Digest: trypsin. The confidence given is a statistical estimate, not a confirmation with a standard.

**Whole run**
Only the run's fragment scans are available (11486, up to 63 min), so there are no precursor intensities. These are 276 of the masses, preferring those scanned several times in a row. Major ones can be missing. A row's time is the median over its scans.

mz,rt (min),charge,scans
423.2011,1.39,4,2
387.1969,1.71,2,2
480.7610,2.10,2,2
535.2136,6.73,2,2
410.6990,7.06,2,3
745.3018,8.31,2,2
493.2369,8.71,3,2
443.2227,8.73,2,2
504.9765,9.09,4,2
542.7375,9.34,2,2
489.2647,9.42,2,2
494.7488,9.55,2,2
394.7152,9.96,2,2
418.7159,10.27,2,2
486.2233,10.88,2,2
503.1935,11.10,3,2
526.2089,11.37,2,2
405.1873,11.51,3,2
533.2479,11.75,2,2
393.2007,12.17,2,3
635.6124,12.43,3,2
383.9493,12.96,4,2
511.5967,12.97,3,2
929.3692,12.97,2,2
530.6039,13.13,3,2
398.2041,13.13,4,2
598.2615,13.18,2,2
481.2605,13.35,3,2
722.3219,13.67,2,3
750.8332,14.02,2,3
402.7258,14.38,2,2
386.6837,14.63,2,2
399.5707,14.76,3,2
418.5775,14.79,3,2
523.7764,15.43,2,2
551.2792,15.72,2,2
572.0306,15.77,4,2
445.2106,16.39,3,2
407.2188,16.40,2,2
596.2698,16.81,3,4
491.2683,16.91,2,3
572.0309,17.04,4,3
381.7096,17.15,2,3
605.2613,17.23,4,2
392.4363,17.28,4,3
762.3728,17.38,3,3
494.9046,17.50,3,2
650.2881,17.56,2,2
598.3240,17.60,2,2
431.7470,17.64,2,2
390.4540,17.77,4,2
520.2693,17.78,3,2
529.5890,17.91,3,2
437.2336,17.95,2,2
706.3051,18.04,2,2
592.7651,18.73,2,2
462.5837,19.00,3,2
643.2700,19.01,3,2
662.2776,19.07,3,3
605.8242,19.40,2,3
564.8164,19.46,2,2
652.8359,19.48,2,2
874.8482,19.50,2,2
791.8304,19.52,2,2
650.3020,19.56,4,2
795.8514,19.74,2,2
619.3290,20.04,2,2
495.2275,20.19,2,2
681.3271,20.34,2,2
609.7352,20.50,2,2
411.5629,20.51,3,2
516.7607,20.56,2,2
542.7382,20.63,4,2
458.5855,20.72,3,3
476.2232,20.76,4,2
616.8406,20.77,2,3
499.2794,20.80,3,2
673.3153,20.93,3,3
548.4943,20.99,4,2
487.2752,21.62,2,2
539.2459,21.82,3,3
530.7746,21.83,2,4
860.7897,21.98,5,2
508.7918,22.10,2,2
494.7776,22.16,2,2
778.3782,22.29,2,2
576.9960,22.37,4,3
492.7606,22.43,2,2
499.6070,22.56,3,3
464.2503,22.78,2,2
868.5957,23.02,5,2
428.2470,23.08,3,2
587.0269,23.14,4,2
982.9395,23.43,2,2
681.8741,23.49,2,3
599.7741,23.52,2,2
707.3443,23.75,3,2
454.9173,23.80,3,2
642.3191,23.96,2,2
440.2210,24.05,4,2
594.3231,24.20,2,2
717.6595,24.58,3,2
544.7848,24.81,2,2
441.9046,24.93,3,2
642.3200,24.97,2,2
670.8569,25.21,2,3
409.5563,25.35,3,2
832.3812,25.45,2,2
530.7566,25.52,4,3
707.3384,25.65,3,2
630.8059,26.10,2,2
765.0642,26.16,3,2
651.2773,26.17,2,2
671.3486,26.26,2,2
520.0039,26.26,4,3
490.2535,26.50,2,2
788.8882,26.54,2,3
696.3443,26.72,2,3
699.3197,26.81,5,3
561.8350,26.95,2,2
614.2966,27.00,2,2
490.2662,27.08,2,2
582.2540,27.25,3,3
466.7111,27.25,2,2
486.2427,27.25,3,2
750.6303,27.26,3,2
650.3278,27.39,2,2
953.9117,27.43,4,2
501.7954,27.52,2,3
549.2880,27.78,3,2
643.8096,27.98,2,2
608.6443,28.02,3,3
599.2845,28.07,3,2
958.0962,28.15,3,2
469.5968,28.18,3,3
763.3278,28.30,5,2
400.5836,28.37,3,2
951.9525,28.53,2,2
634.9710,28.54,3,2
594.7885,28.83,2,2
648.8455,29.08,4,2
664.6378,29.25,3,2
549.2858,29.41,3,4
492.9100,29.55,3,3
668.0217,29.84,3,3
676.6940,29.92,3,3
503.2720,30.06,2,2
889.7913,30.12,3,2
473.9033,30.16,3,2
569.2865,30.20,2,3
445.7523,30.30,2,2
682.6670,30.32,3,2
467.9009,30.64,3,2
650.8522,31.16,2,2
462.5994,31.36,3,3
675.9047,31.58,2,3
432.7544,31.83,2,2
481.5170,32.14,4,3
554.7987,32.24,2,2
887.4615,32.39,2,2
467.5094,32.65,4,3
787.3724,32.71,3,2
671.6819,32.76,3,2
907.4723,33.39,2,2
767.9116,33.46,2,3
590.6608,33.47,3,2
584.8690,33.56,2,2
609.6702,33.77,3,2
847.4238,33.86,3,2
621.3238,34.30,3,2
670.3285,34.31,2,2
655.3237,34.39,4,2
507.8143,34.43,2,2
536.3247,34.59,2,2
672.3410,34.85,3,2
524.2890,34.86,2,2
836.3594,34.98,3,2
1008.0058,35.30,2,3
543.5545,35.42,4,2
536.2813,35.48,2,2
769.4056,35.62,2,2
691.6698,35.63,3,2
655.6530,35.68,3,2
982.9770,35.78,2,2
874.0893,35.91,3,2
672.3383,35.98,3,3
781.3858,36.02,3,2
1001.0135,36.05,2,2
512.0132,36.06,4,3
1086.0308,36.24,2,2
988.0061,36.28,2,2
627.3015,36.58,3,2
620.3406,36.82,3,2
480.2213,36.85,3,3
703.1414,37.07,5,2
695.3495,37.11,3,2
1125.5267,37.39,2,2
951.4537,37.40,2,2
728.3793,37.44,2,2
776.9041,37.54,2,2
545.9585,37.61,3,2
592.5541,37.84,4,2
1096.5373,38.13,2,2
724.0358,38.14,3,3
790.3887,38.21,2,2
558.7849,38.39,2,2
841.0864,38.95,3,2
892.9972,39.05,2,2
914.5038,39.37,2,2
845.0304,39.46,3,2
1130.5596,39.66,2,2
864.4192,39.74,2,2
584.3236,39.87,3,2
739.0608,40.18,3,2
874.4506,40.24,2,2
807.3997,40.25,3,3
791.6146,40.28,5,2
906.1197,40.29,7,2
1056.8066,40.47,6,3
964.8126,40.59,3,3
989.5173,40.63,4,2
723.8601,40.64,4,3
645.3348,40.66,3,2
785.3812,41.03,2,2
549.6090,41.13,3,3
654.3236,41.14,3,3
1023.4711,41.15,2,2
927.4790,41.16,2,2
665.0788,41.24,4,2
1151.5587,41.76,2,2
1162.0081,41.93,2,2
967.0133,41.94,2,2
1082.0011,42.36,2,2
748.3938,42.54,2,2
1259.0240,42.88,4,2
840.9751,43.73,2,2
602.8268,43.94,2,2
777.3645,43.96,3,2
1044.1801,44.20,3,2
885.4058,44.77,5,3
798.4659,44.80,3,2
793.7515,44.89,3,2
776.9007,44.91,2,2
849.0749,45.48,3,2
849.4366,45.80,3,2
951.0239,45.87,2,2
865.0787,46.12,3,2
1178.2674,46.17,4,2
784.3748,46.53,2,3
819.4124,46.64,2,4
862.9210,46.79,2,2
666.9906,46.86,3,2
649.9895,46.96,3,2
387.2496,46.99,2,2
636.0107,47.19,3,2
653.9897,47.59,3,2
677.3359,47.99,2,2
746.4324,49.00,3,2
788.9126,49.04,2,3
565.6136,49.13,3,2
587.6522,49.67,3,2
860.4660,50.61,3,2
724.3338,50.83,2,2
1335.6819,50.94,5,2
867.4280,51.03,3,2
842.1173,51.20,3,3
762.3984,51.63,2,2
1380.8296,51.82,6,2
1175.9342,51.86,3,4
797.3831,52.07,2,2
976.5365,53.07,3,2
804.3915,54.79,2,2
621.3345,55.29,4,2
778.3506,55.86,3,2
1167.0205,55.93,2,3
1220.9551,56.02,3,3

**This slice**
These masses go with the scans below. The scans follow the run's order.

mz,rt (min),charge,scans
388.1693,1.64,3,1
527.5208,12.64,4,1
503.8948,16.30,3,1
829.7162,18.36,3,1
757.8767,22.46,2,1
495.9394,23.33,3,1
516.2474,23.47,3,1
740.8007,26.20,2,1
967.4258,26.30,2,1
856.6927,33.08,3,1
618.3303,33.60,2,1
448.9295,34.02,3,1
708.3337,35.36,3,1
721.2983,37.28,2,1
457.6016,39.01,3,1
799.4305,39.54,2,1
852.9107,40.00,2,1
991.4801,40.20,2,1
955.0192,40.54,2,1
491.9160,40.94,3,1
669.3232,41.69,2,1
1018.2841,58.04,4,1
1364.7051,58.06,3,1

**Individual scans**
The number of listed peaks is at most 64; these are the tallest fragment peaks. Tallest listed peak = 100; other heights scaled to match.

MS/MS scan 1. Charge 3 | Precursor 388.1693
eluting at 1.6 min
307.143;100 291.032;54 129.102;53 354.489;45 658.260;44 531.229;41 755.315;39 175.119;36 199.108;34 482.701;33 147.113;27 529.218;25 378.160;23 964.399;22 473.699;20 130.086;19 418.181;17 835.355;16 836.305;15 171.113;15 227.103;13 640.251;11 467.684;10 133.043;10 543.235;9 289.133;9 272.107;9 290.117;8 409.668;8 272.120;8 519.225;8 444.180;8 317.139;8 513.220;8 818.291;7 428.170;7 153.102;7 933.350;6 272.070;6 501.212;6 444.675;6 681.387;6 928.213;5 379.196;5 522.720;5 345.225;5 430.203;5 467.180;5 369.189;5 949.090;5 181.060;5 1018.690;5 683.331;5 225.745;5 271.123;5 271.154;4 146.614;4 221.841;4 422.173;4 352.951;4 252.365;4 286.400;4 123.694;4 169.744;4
Matched peaks: y1 = 147.11, y2 = 307.14, y3 = 422.17, y4 = 519.23, y6 = 835.36, y6²⁺ = 418.18, y7 = 964.40, y7²⁺ = 482.70, y8²⁺ = 531.23, y8³⁺ = 354.49, b2 = 199.11, y1-H2O = 129.10, y1-NH3 = 130.09, y2-H2O = 289.13, y2-NH3 = 290.12, y4-H2O = 501.21, y6-NH3²⁺ = 409.67, y7-H2O²⁺ = 473.70, y8-NH3²⁺ = 522.72, a2 = 171.11, int. RPD = 369.19, int. C(+57.02)RPD = 529.22, int. PEC(+57.02)R = 543.24, int. PEC(+57.02)RPD = 755.32, C(cam) immonium = 133.04
Candidate sequences:
#1 TPEC(+57.02)RPDC(+57.02)K [very strong]

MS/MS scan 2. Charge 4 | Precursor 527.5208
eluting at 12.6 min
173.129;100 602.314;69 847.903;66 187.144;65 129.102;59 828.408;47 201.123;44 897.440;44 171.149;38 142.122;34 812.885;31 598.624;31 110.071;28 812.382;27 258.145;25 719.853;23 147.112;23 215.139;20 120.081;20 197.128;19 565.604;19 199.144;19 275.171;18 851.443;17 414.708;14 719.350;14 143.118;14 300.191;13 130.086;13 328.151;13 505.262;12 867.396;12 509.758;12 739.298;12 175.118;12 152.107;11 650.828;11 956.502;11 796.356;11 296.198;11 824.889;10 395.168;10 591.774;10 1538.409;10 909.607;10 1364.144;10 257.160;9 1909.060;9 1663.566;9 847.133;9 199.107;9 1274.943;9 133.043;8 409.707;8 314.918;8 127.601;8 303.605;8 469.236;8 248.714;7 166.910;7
Matched peaks: y1 = 147.11, y2 = 275.17, y4 = 505.26, y5 = 602.31, y7 = 828.41, y7²⁺ = 414.71, y8 = 956.50, y11²⁺ = 650.83, y12²⁺ = 719.35, y14²⁺ = 812.38, y15²⁺ = 847.90, y15³⁺ = 565.60, y16²⁺ = 897.44, y16³⁺ = 598.62, b2 = 215.14, y1-H2O = 129.10, y1-NH3 = 130.09, y2-H2O = 257.16, y2-NH3 = 258.15, b2-H2O = 197.13, b3-H2O = 296.20, a2 = 187.14, int. VV-CO = 171.15, int. TV-CO = 173.13, int. PT = 199.11, int. VV = 199.14, int. TV = 201.12, int. TVV = 300.19, int. EPT = 328.15, int. AGEH = 395.17, H immonium = 110.07, y12²⁺+i = 719.85, y14²⁺+i = 812.89
Candidate sequences:
#1 ITVVAGEHNTEKPEPTEQK [very strong]

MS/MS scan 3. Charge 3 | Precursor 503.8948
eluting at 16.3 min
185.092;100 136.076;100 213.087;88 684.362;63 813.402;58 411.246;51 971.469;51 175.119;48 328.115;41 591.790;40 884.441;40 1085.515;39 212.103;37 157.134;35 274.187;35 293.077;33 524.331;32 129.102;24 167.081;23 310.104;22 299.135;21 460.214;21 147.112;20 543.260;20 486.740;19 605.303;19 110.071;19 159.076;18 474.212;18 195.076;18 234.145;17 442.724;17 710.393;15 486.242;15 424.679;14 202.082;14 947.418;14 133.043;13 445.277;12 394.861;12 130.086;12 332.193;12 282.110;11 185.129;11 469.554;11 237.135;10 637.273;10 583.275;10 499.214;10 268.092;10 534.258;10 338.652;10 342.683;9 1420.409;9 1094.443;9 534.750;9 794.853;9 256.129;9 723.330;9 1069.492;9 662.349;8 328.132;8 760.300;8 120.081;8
Matched peaks: y1 = 175.12, y2 = 274.19, y3 = 411.25, y4 = 524.33, y5 = 684.36, y5²⁺ = 342.68, y6 = 813.40, y7 = 884.44, y7²⁺ = 442.72, y8 = 971.47, y8²⁺ = 486.24, y9 = 1085.52, y9²⁺ = 543.26, y10²⁺ = 591.79, y10³⁺ = 394.86, b2 = 213.09, b3 = 328.12, y9-H2O²⁺ = 534.26, y9-NH3²⁺ = 534.75, y10-NH3²⁺ = 583.28, b2-H2O = 195.08, b3-H2O = 310.10, a2 = 185.09, int. SA = 159.08, int. NS = 202.08, int. PN = 212.10, int. HV = 237.14, int. PNS = 299.14, int. PNSAE = 499.21, H immonium = 110.07, C(cam) immonium = 133.04
Candidate sequences:
#1 DPDPNSAEC(+57.02)LHVR [very strong]

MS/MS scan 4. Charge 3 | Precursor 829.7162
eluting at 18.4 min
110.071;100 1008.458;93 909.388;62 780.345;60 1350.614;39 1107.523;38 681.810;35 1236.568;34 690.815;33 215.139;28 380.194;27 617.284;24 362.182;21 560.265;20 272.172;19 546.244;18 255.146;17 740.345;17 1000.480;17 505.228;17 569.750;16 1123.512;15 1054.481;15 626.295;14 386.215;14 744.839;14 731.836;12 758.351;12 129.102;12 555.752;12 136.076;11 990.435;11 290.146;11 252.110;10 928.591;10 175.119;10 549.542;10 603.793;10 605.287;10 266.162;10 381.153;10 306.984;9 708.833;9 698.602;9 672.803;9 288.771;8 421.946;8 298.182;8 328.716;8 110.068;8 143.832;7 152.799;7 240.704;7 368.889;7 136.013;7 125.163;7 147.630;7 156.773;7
Matched peaks: y1 = 175.12, y2 = 272.17, y3 = 386.22, y4 = 546.24, y5 = 617.28, y6 = 780.35, y7 = 909.39, y8 = 1008.46, y9 = 1107.52, y10 = 1236.57, y11 = 1350.61, y16²⁺ = 990.44, y17²⁺ = 1054.48, b3 = 380.19, b8 = 1000.48, b10²⁺ = 626.30, b11²⁺ = 690.82, b12²⁺ = 740.35, y2-NH3 = 255.15, b3-H2O = 362.18, b9-H2O²⁺ = 560.27, b11-H2O²⁺ = 681.81, b12-NH3²⁺ = 731.84, a2 = 215.14, int. HN = 252.11, int. HK = 266.16, int. HNE = 381.15, H immonium = 110.07, Y immonium = 136.08
Candidate sequences:
#1 EIHKEEYAHNEVVEYAC(+57.02)NPR [very strong]

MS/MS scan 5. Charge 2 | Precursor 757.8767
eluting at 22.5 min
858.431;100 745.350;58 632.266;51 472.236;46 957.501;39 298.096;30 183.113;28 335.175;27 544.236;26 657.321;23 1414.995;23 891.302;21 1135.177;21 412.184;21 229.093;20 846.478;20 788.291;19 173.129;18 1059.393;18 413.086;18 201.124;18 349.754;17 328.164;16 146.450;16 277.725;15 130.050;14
Matched peaks: y3 = 335.18, y4 = 472.24, y5 = 632.27, y6 = 745.35, y7 = 858.43, y8 = 957.50, b2 = 201.12, b6 = 657.32, b2-H2O = 183.11, a2 = 173.13, int. NN = 229.09, int. C(+57.02)H = 298.10, int. NNV = 328.16
Candidate sequences:
#1 ISENNVIIC(+57.02)HMGK [very strong]

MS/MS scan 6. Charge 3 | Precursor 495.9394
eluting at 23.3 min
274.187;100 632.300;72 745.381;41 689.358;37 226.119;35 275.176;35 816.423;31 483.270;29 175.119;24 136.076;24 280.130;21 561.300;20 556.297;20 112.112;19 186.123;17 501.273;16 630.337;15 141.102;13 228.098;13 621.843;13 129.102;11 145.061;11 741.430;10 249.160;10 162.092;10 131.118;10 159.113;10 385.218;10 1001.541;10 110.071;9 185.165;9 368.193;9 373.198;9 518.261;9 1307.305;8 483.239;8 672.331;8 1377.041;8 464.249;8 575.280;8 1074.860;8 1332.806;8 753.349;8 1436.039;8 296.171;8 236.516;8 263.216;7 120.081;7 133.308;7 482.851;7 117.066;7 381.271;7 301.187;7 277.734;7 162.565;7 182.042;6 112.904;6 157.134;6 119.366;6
Matched peaks: y1 = 175.12, y2 = 274.19, y4 = 518.26, y5 = 575.28, y6 = 632.30, y7 = 745.38, y7²⁺ = 373.20, y8 = 816.42, y9 = 1001.54, y9²⁺ = 501.27, y11²⁺ = 621.84, b2 = 145.06, b7 = 741.43, y10-H2O²⁺ = 556.30, b3-H2O = 226.12, a2 = 117.07, int. QK(+57.02)A = 385.22
Candidate sequences:
#1 GSVIQK(+57.02)ALGGEDVR [strong]

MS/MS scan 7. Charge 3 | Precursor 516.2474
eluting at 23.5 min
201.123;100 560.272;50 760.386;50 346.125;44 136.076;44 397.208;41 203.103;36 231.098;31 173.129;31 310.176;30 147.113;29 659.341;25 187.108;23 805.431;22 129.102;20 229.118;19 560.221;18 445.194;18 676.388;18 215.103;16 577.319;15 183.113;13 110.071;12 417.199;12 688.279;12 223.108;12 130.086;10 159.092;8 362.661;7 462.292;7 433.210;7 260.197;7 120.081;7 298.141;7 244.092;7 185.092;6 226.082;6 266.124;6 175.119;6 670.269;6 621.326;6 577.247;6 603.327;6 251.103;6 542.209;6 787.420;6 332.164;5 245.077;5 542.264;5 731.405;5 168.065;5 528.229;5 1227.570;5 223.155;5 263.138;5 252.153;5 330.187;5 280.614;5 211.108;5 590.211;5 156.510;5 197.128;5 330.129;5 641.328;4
Matched peaks: y1 = 147.11, y2 = 310.18, y3 = 397.21, y4 = 560.27, y5 = 659.34, y6 = 760.39, b2 = 231.10, b3 = 346.13, b4 = 445.19, b5 = 560.22, b6 = 688.28, y1-H2O = 129.10, y1-NH3 = 130.09, y4-H2O = 542.26, y5-H2O = 641.33, b5-H2O = 542.21, b6-H2O = 670.27, a2 = 203.10, a4 = 417.20, int. VT-CO = 173.13, int. VT-H2O = 183.11, int. DV-CO = 187.11, int. VT = 201.12, int. DV = 215.10, int. YS-CO = 223.11, int. DQ = 244.09, int. ED = 245.08, int. YS = 251.10, int. VY = 263.14, int. DVD = 330.13, Y immonium = 136.08
Candidate sequences:
#1 TEDVDQVTVYSYK [very strong]

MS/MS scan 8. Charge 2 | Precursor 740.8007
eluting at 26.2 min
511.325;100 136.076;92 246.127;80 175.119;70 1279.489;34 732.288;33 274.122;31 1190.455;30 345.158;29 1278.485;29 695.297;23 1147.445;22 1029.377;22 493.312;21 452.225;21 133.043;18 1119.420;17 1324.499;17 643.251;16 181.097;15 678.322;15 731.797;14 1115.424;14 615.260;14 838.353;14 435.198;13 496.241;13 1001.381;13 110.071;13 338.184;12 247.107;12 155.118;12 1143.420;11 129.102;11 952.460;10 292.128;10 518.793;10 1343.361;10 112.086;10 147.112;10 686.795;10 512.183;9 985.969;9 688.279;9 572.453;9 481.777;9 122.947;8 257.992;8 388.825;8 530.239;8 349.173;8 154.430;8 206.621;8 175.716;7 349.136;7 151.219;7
Matched peaks: y1 = 175.12, y2 = 338.18, y3 = 452.23, y5 = 678.32, y6 = 838.35, b2 = 274.12, b3 = 345.16, b5 = 643.25, b8 = 1029.38, b9 = 1143.42, y3-NH3 = 435.20, y8-NH3 = 1119.42, y9-NH3 = 1190.46, a1 = 133.04, a2 = 246.13, a5 = 615.26, a8 = 1001.38, a9 = 1115.42, prec-H2O²⁺ = 731.80, prec-NH3²⁺ = 732.29, R-NH3 immonium = 112.09, Y immonium = 136.08
Candidate sequences:
#1 C(+57.02)LAFEC(+57.02)PENYR with a sodium ion in place of a proton (+21.982 Da); the site is not settled [strong]

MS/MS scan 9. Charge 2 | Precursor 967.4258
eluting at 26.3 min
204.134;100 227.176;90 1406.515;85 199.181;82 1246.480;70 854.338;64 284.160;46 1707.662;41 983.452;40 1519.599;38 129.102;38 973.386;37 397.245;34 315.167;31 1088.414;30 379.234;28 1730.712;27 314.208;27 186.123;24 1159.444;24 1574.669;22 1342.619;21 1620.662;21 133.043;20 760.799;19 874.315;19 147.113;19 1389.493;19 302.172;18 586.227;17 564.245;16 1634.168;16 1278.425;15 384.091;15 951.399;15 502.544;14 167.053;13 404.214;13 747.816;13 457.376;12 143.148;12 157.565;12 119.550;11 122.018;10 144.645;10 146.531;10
Matched peaks: y1 = 147.11, y2 = 204.13, y4 = 404.21, y5 = 564.25, y8 = 951.40, y9 = 1088.41, y10 = 1159.44, y11 = 1246.48, y12 = 1406.52, y13 = 1519.60, y14 = 1620.66, y15 = 1707.66, y15²⁺ = 854.34, b2 = 227.18, b3 = 314.21, b9 = 983.45, b15 = 1730.71, y1-H2O = 129.10, y2-H2O = 186.12, y3-H2O = 315.17, y12-NH3 = 1389.49, b4-H2O = 397.25, a2 = 199.18, int. LST-H2O = 284.16, int. LST = 302.17, C(cam) immonium = 133.04
Candidate sequences:
#1 LLSTLC(+57.02)SADVC(+57.02)QC(+57.02)AEGK + a sodium ion in place of a proton (+21.982 Da) (site open) [strong]

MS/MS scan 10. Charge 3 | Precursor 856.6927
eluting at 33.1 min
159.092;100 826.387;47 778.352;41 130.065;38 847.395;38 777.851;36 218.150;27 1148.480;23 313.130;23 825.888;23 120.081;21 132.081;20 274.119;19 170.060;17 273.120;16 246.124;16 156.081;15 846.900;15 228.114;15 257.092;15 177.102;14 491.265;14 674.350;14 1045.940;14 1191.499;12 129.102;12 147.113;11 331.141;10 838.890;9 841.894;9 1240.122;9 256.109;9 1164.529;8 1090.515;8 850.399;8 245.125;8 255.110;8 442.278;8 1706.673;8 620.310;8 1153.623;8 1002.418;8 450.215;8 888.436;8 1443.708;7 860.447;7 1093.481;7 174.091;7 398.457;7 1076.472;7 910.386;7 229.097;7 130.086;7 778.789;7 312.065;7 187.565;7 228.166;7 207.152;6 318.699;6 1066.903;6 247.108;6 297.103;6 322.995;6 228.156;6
Matched peaks: y1 = 147.11, y2 = 218.15, y4 = 491.27, y5 = 620.31, y7 = 850.40, y9 = 1093.48, y10 = 1164.53, y18²⁺ = 1002.42, y19²⁺ = 1045.94, y22²⁺ = 1191.50, b2 = 274.12, b3 = 331.14, y1-H2O = 129.10, y1-NH3 = 130.09, b2-H2O = 256.11, b3-H2O = 313.13, a2 = 246.12, int. SGGA = 273.12, F immonium = 120.08, W immonium = 159.09
Candidate sequences:
#1 WSGFSGGAIEC(+57.02)ETAENTEEC(+57.02)IAK + a sodium ion in place of a proton (+21.982 Da) (site open) [strong]

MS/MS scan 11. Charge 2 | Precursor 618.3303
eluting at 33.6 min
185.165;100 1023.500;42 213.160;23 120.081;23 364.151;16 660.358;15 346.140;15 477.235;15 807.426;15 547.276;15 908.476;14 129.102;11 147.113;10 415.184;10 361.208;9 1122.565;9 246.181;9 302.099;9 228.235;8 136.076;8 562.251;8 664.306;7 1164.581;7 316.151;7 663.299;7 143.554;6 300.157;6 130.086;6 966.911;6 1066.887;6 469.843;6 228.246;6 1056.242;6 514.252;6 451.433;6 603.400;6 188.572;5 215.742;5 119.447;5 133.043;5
Matched peaks: y1 = 147.11, y2 = 246.18, y3 = 361.21, y4 = 547.28, y5 = 660.36, y6 = 807.43, y7 = 908.48, y8 = 1023.50, y9 = 1122.57, b2 = 213.16, y1-H2O = 129.10, y1-NH3 = 130.09, a2 = 185.17, int. LE(+57.02) = 300.16, int. E(+57.02)D = 302.10, int. VDT = 316.15, int. DTF-H2O = 346.14, int. DTF = 364.15, int. LE(+57.02)D = 415.18, int. DTFL = 477.24, int. LE(+57.02)DV = 514.25, int. FLE(+57.02)D = 562.25, F immonium = 120.08
Candidate sequences:
#1 LVDTFLE(+57.02)DVK [moderate]

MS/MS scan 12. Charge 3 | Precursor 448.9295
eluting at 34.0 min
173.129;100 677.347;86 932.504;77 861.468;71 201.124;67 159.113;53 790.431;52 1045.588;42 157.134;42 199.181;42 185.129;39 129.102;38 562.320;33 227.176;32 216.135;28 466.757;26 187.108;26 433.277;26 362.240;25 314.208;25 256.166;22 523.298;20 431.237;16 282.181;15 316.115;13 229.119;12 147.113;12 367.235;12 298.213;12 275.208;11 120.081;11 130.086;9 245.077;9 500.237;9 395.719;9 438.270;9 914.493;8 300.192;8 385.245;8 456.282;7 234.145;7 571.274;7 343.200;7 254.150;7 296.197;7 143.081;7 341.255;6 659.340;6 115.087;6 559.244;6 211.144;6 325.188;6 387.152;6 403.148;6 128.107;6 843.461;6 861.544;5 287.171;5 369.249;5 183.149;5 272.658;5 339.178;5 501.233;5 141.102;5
Matched peaks: y1 = 147.11, y2 = 275.21, y3 = 362.24, y4 = 433.28, y5 = 562.32, y6 = 677.35, y6²⁺ = 339.18, y7 = 790.43, y7²⁺ = 395.72, y8 = 861.47, y8²⁺ = 431.24, y9 = 932.50, y9²⁺ = 466.76, y10 = 1045.59, y10²⁺ = 523.30, b2 = 187.11, b3 = 300.19, y1-H2O = 129.10, y1-NH3 = 130.09, y5-H2O²⁺ = 272.66, y6-H2O = 659.34, y8-H2O = 843.46, y9-H2O = 914.49, b3-H2O = 282.18, a2 = 159.11, int. AA-CO = 115.09, int. AA = 143.08, int. LA-CO = 157.13, int. SI-CO = 173.13, int. LA = 185.13, int. IL-CO = 199.18, int. SI = 201.12, int. SK = 216.14, int. IL = 227.18, int. ID = 229.12, int. DE = 245.08, int. LAA = 256.17, int. ASK = 287.17, int. SIL-H2O = 296.20, int. ILA = 298.21, int. SIL = 314.21, int. DEA = 316.12, int. ILAA = 369.25, int. SILA = 385.25, int. DEAS = 403.15
Candidate sequences:
#1 VSILAAIDEASKK [very strong]

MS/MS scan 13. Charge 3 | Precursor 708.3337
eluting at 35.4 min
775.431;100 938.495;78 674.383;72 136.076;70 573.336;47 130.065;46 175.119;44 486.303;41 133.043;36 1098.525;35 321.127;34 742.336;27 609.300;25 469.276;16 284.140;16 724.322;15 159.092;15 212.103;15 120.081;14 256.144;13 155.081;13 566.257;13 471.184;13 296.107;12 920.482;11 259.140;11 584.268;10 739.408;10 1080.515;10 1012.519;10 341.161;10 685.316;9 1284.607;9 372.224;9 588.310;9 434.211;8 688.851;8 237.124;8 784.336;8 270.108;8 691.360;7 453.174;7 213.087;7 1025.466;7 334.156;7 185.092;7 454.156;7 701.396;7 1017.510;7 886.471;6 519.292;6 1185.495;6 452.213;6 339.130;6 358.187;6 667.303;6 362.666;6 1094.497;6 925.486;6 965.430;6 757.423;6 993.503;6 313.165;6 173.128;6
Matched peaks: y1 = 175.12, y4 = 486.30, y5 = 573.34, y6 = 674.38, y7 = 775.43, y8 = 938.50, y9 = 1098.53, y10 = 1284.61, b2 = 212.10, b5 = 471.18, b6 = 584.27, b7 = 685.32, b8 = 742.34, b10 = 1025.47, b11 = 1185.50, y3-NH3 = 372.22, y4-NH3 = 469.28, y7-H2O = 757.42, y8-H2O = 920.48, y9-H2O = 1080.52, b5-H2O = 453.17, b5-NH3 = 454.16, b6-H2O = 566.26, b7-H2O = 667.30, b8-H2O = 724.32, int. GP = 155.08, int. SP = 185.09, int. PD = 213.09, int. PW-CO = 256.14, int. PDG = 270.11, int. PW = 284.14, int. GPW = 341.16, C(cam) immonium = 133.04, Y immonium = 136.08, W immonium = 159.09
Candidate sequences:
#1 NPDGSITGPWC(+57.02)YTTSPTLR [very strong]
Probably co-isolated: NWRDPDQTDGPGLSYLSSHIANVER, 4+, precursor 707.59. Ions: y5 = 588.31, y6 = 701.40, b6 = 784.34, y8 = 925.49, y9 = 1012.52

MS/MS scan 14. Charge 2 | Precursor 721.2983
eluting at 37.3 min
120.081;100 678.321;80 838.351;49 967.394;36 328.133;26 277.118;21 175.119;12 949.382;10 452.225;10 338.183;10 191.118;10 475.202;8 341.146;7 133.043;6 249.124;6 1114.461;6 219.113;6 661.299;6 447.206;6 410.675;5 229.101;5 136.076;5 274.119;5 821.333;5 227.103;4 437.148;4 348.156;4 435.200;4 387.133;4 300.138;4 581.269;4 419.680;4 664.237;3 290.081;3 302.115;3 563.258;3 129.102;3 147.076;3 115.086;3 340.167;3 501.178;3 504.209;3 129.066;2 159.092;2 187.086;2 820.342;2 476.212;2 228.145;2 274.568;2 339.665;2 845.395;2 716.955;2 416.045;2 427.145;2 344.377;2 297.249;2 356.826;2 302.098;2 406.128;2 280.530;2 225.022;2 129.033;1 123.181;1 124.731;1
Matched peaks: none
Candidate sequences: no reliable match

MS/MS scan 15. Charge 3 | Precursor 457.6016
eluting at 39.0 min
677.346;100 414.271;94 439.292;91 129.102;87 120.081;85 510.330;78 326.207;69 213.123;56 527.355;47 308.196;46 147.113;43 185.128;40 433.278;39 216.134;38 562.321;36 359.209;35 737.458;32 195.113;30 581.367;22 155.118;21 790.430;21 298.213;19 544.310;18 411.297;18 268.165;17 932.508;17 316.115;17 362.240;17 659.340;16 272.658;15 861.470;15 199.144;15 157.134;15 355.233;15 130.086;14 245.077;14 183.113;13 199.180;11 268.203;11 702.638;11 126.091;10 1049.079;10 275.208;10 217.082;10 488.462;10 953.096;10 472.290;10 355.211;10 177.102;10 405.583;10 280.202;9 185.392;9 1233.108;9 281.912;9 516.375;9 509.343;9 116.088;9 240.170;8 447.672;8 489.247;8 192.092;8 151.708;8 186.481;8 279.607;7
Compared with scan 12, this peptide measures about 26.02 Da heavier. The peaks in common include that scan's y2, y3, y4, y5, y6, y7, y8 and y9. Moved by the same mass: scan 12's b2 to 213.12, b3 to 326.21.
Matched peaks: y1 = 147.11, y2 = 275.21, y3 = 362.24, y4 = 433.28, y5 = 562.32, y6 = 677.35, y7 = 790.43, y8 = 861.47, y9 = 932.51, b1 = 126.09, b2 = 213.12, b3 = 326.21, b4 = 439.29, b5 = 510.33, b6 = 581.37, y1-H2O = 129.10, y1-NH3 = 130.09, y5-H2O = 544.31, y5-H2O²⁺ = 272.66, y6-H2O = 659.34, b2-H2O = 195.11, b3-H2O = 308.20, a2 = 185.13, a3 = 298.21, a4 = 411.30, int. SK = 216.13, int. DE-CO = 217.08, int. DE = 245.08, int. DEA = 316.12
Candidate sequences:
#1 (+26.02)-VSILAAIDEASKK [strong]

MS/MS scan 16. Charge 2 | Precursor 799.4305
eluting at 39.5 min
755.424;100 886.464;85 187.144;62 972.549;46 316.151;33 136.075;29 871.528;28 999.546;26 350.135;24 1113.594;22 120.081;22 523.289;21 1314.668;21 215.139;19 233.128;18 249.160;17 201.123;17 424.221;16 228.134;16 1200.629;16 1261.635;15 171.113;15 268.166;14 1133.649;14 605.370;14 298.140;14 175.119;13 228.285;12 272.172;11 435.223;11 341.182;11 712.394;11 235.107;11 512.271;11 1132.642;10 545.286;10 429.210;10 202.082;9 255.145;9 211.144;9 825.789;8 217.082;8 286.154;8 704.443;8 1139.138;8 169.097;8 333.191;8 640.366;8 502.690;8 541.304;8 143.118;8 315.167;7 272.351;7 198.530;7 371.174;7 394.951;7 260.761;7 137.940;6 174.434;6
Matched peaks: y1 = 175.12, y2 = 272.17, y4 = 545.29, y6 = 755.42, y7 = 886.46, y8 = 999.55, y9 = 1113.59, y10 = 1200.63, y11 = 1314.67, b2 = 171.11, b7 = 712.39, y2-NH3 = 255.15, y7-NH3²⁺ = 435.22, a2 = 143.12, int. INS = 315.17, int. PIC(+57.02) = 371.17, int. INSN = 429.21
Candidate sequences:
#1 VAINSNIMPIC(+57.02)LPR [very strong]

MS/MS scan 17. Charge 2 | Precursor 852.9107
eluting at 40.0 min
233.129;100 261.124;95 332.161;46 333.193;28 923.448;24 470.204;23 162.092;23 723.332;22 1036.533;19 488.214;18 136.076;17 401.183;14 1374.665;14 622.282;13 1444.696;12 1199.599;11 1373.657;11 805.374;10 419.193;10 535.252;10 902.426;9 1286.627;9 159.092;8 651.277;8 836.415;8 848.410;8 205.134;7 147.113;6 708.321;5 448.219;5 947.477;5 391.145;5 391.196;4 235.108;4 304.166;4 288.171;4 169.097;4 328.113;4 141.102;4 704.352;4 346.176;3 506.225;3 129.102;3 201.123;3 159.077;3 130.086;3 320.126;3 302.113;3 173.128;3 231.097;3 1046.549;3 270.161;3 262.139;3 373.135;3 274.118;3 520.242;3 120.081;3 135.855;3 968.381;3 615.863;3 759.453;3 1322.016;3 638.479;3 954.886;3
Matched peaks: y1 = 147.11, y2 = 333.19, y3 = 448.22, y4 = 535.25, y5 = 622.28, y6 = 723.33, y7 = 836.42, y8 = 923.45, y9 = 1036.53, y10 = 1199.60, y11 = 1286.63, y12 = 1373.66, y13 = 1444.70, b2 = 261.12, b3 = 332.16, b4 = 419.19, b5 = 506.23, y1-H2O = 129.10, y1-NH3 = 130.09, b4-H2O = 401.18, b5-H2O = 488.21, b6-H2O = 651.28, a1 = 162.09, a2 = 233.13, a3 = 304.17, a4 = 391.20, int. AS = 159.08, int. LS-CO = 173.13, int. LS = 201.12, int. DW-CO = 274.12, int. DW = 302.11, int. TSSD = 391.15, Y immonium = 136.08, W immonium = 159.09, y12+i = 1374.67
Candidate sequences:
#1 (+26.02)-YAASSYLSLTSSDWK [strong]

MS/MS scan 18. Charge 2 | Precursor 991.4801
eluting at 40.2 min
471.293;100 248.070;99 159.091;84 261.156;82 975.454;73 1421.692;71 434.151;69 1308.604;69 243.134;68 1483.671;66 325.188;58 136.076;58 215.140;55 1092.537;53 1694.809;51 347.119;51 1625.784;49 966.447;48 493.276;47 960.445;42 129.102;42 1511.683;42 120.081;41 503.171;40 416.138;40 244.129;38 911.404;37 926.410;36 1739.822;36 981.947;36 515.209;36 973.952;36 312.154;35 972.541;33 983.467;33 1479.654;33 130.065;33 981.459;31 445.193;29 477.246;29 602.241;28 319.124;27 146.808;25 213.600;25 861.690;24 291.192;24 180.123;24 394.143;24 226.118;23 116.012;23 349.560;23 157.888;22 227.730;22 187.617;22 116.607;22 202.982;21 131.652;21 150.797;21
Matched peaks: y2 = 261.16, y4 = 471.29, y11 = 1308.60, y12 = 1421.69, y14 = 1625.78, y15 = 1739.82, b2 = 243.13, y1-H2O = 129.10, y2-NH3 = 244.13, a2 = 215.14, int. PLN = 325.19, F immonium = 120.08, Y immonium = 136.08
Candidate sequences:
#1 IENGFLSESTFTYPLNK with a sodium ion in place of a proton (+21.982 Da); the site is not settled [weak]

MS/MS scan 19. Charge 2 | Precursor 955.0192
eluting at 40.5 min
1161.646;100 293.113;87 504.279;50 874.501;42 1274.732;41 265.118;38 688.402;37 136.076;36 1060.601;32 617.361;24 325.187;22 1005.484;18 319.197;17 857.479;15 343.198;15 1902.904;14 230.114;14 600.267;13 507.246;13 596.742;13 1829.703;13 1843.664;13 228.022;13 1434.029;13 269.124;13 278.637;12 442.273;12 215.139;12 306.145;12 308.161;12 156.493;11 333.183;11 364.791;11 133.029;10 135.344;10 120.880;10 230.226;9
Matched peaks: y3 = 319.20, y5 = 504.28, y6 = 617.36, y7 = 688.40, y9 = 874.50, y11 = 1060.60, y12 = 1161.65, y13 = 1274.73, b2 = 293.11, b4 = 507.25, y9-NH3 = 857.48, a2 = 265.12, int. LT = 215.14, int. TQ = 230.11, int. LTQ-H2O = 325.19, int. LTQ = 343.20, Y immonium = 136.08
Candidate sequences:
#1 YELTQLTSVSVALGQTAK [very strong]

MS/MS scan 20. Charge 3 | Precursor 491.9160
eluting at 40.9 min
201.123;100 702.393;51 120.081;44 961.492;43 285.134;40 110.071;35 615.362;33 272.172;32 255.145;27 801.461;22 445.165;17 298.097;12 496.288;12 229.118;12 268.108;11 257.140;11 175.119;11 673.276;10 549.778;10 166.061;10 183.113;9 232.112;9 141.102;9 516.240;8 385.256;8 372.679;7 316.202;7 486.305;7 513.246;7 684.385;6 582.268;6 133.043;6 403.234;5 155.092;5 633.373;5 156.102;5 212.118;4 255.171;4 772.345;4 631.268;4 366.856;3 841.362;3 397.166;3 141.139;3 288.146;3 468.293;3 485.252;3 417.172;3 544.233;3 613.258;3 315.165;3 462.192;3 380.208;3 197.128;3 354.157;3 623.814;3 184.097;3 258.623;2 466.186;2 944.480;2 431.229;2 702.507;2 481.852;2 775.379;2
Matched peaks: y1 = 175.12, y2 = 272.17, y3 = 385.26, y4 = 486.31, y5 = 633.37, y6 = 702.39, y7 = 801.46, y8 = 961.49, y9²⁺ = 549.78, y9³⁺ = 366.86, b2 = 229.12, b4 = 513.25, b5 = 673.28, b6 = 772.35, b7 = 841.36, y2-NH3 = 255.15, y4-H2O = 468.29, y5-H2O = 615.36, y6-H2O = 684.39, a2 = 201.12, a4 = 485.25, int. FH-CO = 257.14, int. FH = 285.13, int. HC(+57.02) = 298.10, int. HC(+57.02)V = 397.17, int. S(-18.01)FTL = 431.23, int. FHC(+57.02) = 445.17, int. HC(+57.02)VS(-18.01) = 466.19, int. FHC(+57.02)V = 544.23, H immonium = 110.07, F immonium = 120.08, C(cam) immonium = 133.04
Candidate sequences:
#1 DLFHC(+57.02)VS(-18.01)FTLPR [moderate]
#2 DLFHC(+57.02)VSFT(-18.01)LPR [very weak]
The site of the modification is ambiguous.

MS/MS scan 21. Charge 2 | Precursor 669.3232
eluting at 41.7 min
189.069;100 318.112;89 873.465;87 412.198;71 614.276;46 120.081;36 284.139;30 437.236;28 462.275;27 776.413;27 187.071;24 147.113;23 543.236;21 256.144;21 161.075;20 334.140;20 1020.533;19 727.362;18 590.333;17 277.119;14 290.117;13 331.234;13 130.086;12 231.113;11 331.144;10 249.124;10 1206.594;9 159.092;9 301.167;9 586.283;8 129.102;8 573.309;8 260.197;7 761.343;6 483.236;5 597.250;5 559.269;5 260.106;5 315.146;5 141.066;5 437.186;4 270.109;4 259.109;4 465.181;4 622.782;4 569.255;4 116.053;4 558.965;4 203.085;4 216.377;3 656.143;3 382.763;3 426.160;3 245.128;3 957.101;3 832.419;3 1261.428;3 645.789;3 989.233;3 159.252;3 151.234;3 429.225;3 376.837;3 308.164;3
Matched peaks: y1 = 147.11, y2 = 260.20, y3 = 331.23, y4 = 462.28, y5 = 590.33, y6 = 776.41, y7 = 873.47, y7²⁺ = 437.24, y8 = 1020.53, y10 = 1206.59, b2 = 189.07, b3 = 318.11, b4 = 465.18, y1-H2O = 129.10, y1-NH3 = 130.09, y5-NH3 = 573.31, a2 = 161.08, a3 = 290.12, a4 = 437.19, int. GE = 187.07, int. MA = 203.09, int. FP = 245.13, int. EF-CO = 249.12, int. PW-CO = 256.14, int. EF-H2O = 259.11, int. QM = 260.11, int. EF = 277.12, int. PW = 284.14, int. WQ = 315.15, int. QMA = 331.14, int. GEF = 334.14, int. PWQ = 412.20, int. PWQM = 543.24, int. FPWQ = 559.27, int. PWQMA = 614.28, int. PWQMAI = 727.36, F immonium = 120.08, W immonium = 159.09
Candidate sequences:
#1 MGEFPWQMAIK [very strong]

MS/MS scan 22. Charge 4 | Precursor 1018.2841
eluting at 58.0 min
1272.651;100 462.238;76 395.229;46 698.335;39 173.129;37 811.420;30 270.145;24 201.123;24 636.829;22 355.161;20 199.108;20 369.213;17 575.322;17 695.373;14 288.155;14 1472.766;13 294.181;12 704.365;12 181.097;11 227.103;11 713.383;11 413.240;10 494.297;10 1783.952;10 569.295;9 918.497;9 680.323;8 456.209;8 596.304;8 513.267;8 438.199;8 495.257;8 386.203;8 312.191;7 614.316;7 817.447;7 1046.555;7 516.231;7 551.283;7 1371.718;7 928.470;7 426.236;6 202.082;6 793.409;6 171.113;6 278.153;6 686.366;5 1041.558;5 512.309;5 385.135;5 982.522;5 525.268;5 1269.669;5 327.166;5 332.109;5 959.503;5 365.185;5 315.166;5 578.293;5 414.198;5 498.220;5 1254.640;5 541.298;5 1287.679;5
Matched peaks: y2 = 278.15, y3 = 365.19, y4 = 462.24, y5 = 575.32, y6 = 704.37, y7 = 817.45, y8 = 918.50, y9 = 1046.56, y11 = 1272.65, y11²⁺ = 636.83, y12 = 1371.72, y12²⁺ = 686.37, y13 = 1472.77, y16 = 1783.95, b2 = 201.12, b3 = 288.16, b10 = 959.50, b13 = 1287.68, y11-H2O = 1254.64, b3-H2O = 270.15, b4-H2O = 369.21, b5-H2O = 426.24, b6-H2O = 513.27, b7-H2O = 614.32, b8-H2O = 713.38, b13-H2O = 1269.67, a2 = 173.13, int. VA = 171.11, int. PT-H2O = 181.10, int. PT = 199.11, int. SN = 202.08, int. PE = 227.10, int. LPT-H2O = 294.18, int. LPT = 312.19, int. NTV = 315.17, int. DSE = 332.11, int. PEQ = 355.16, int. NTVA = 386.20, int. PTIT = 413.24, int. NIAD = 414.20, int. PEQT = 456.21, int. PTITV = 512.31, int. PEQTL = 569.30, int. PEQTLE = 698.34
Candidate sequences:
#1 SISVGSTVLDLNTVASNIADSELPTITVPEQTLEIPSMK [strong]

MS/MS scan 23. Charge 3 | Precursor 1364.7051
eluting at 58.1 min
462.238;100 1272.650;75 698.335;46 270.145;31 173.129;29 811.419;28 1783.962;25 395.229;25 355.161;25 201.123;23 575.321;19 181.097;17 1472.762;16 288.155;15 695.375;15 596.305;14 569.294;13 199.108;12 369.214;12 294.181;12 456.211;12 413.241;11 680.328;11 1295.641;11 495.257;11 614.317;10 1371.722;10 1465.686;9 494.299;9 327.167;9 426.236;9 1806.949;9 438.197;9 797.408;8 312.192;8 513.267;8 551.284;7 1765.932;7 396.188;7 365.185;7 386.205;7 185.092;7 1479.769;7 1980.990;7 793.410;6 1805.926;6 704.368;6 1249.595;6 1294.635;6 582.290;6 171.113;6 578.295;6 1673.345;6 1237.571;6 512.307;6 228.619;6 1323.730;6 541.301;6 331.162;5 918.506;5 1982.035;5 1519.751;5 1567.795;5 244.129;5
Matched peaks: y3 = 365.19, y4 = 462.24, y5 = 575.32, y6 = 704.37, y8 = 918.51, y11 = 1272.65, y12 = 1371.72, y13 = 1472.76, y16 = 1783.96, b2 = 201.12, b3 = 288.16, b15 = 1479.77, y16-H2O = 1765.93, b3-H2O = 270.15, b4-H2O = 369.21, b5-H2O = 426.24, b6-H2O = 513.27, b7-H2O = 614.32, a2 = 173.13, int. VA = 171.11, int. PT-H2O = 181.10, int. PS = 185.09, int. PT = 199.11, int. SVG = 244.13, int. LPT-H2O = 294.18, int. LPT = 312.19, int. SVGS = 331.16, int. PEQ = 355.16, int. NTVA = 386.21, int. PTIT = 413.24, int. PEQT = 456.21, int. PTITV = 512.31, int. PEQTL = 569.29, int. PEQTLE = 698.34
Candidate sequences:
#1 SISVGSTVLDLNTVASNIADSELPTITVPEQTLEIPSMK and a sodium ion in place of a proton (+21.982 Da), position not fixed by the fragments [weak]

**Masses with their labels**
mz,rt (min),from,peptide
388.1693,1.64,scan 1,TPEC(+57.02)RPDC(+57.02)K
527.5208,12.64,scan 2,ITVVAGEHNTEKPEPTEQK
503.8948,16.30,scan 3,DPDPNSAEC(+57.02)LHVR
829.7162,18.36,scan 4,EIHKEEYAHNEVVEYAC(+57.02)NPR
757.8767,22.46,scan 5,ISENNVIIC(+57.02)HMGK
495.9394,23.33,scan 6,GSVIQK(+57.02)ALGGEDVR
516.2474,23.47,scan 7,TEDVDQVTVYSYK
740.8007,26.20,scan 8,C(+57.02)LAFEC(+57.02)PENYR with a sodium ion in place of a proton (+21.982 Da) (unlocalised)
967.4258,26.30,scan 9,LLSTLC(+57.02)SADVC(+57.02)QC(+57.02)AEGK with a sodium ion in place of a proton (+21.982 Da) (unlocalised)
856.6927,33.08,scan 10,WSGFSGGAIEC(+57.02)ETAENTEEC(+57.02)IAK with a sodium ion in place of a proton (+21.982 Da); the site is not settled
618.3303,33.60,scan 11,LVDTFLE(+57.02)DVK (uncertain)
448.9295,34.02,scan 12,VSILAAIDEASKK
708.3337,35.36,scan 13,NPDGSITGPWC(+57.02)YTTSPTLR
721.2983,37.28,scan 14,unassigned
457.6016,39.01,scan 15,(+26.02)-VSILAAIDEASKK
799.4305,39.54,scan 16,VAINSNIMPIC(+57.02)LPR
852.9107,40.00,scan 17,(+26.02)-YAASSYLSLTSSDWK
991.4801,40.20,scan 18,"IENGFLSESTFTYPLNK plus a sodium ion in place of a proton (+21.982 Da), site not determined (only a guess)"
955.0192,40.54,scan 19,YELTQLTSVSVALGQTAK
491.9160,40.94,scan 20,DLFHC(+57.02)VS(-18.01)FTLPR (site uncertain)
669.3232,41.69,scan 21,MGEFPWQMAIK
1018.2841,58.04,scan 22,SISVGSTVLDLNTVASNIADSELPTITVPEQTLEIPSMK
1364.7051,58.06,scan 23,SISVGSTVLDLNTVASNIADSELPTITVPEQTLEIPSMK + a sodium ion in place of a proton (+21.982 Da) (site open) (only a guess)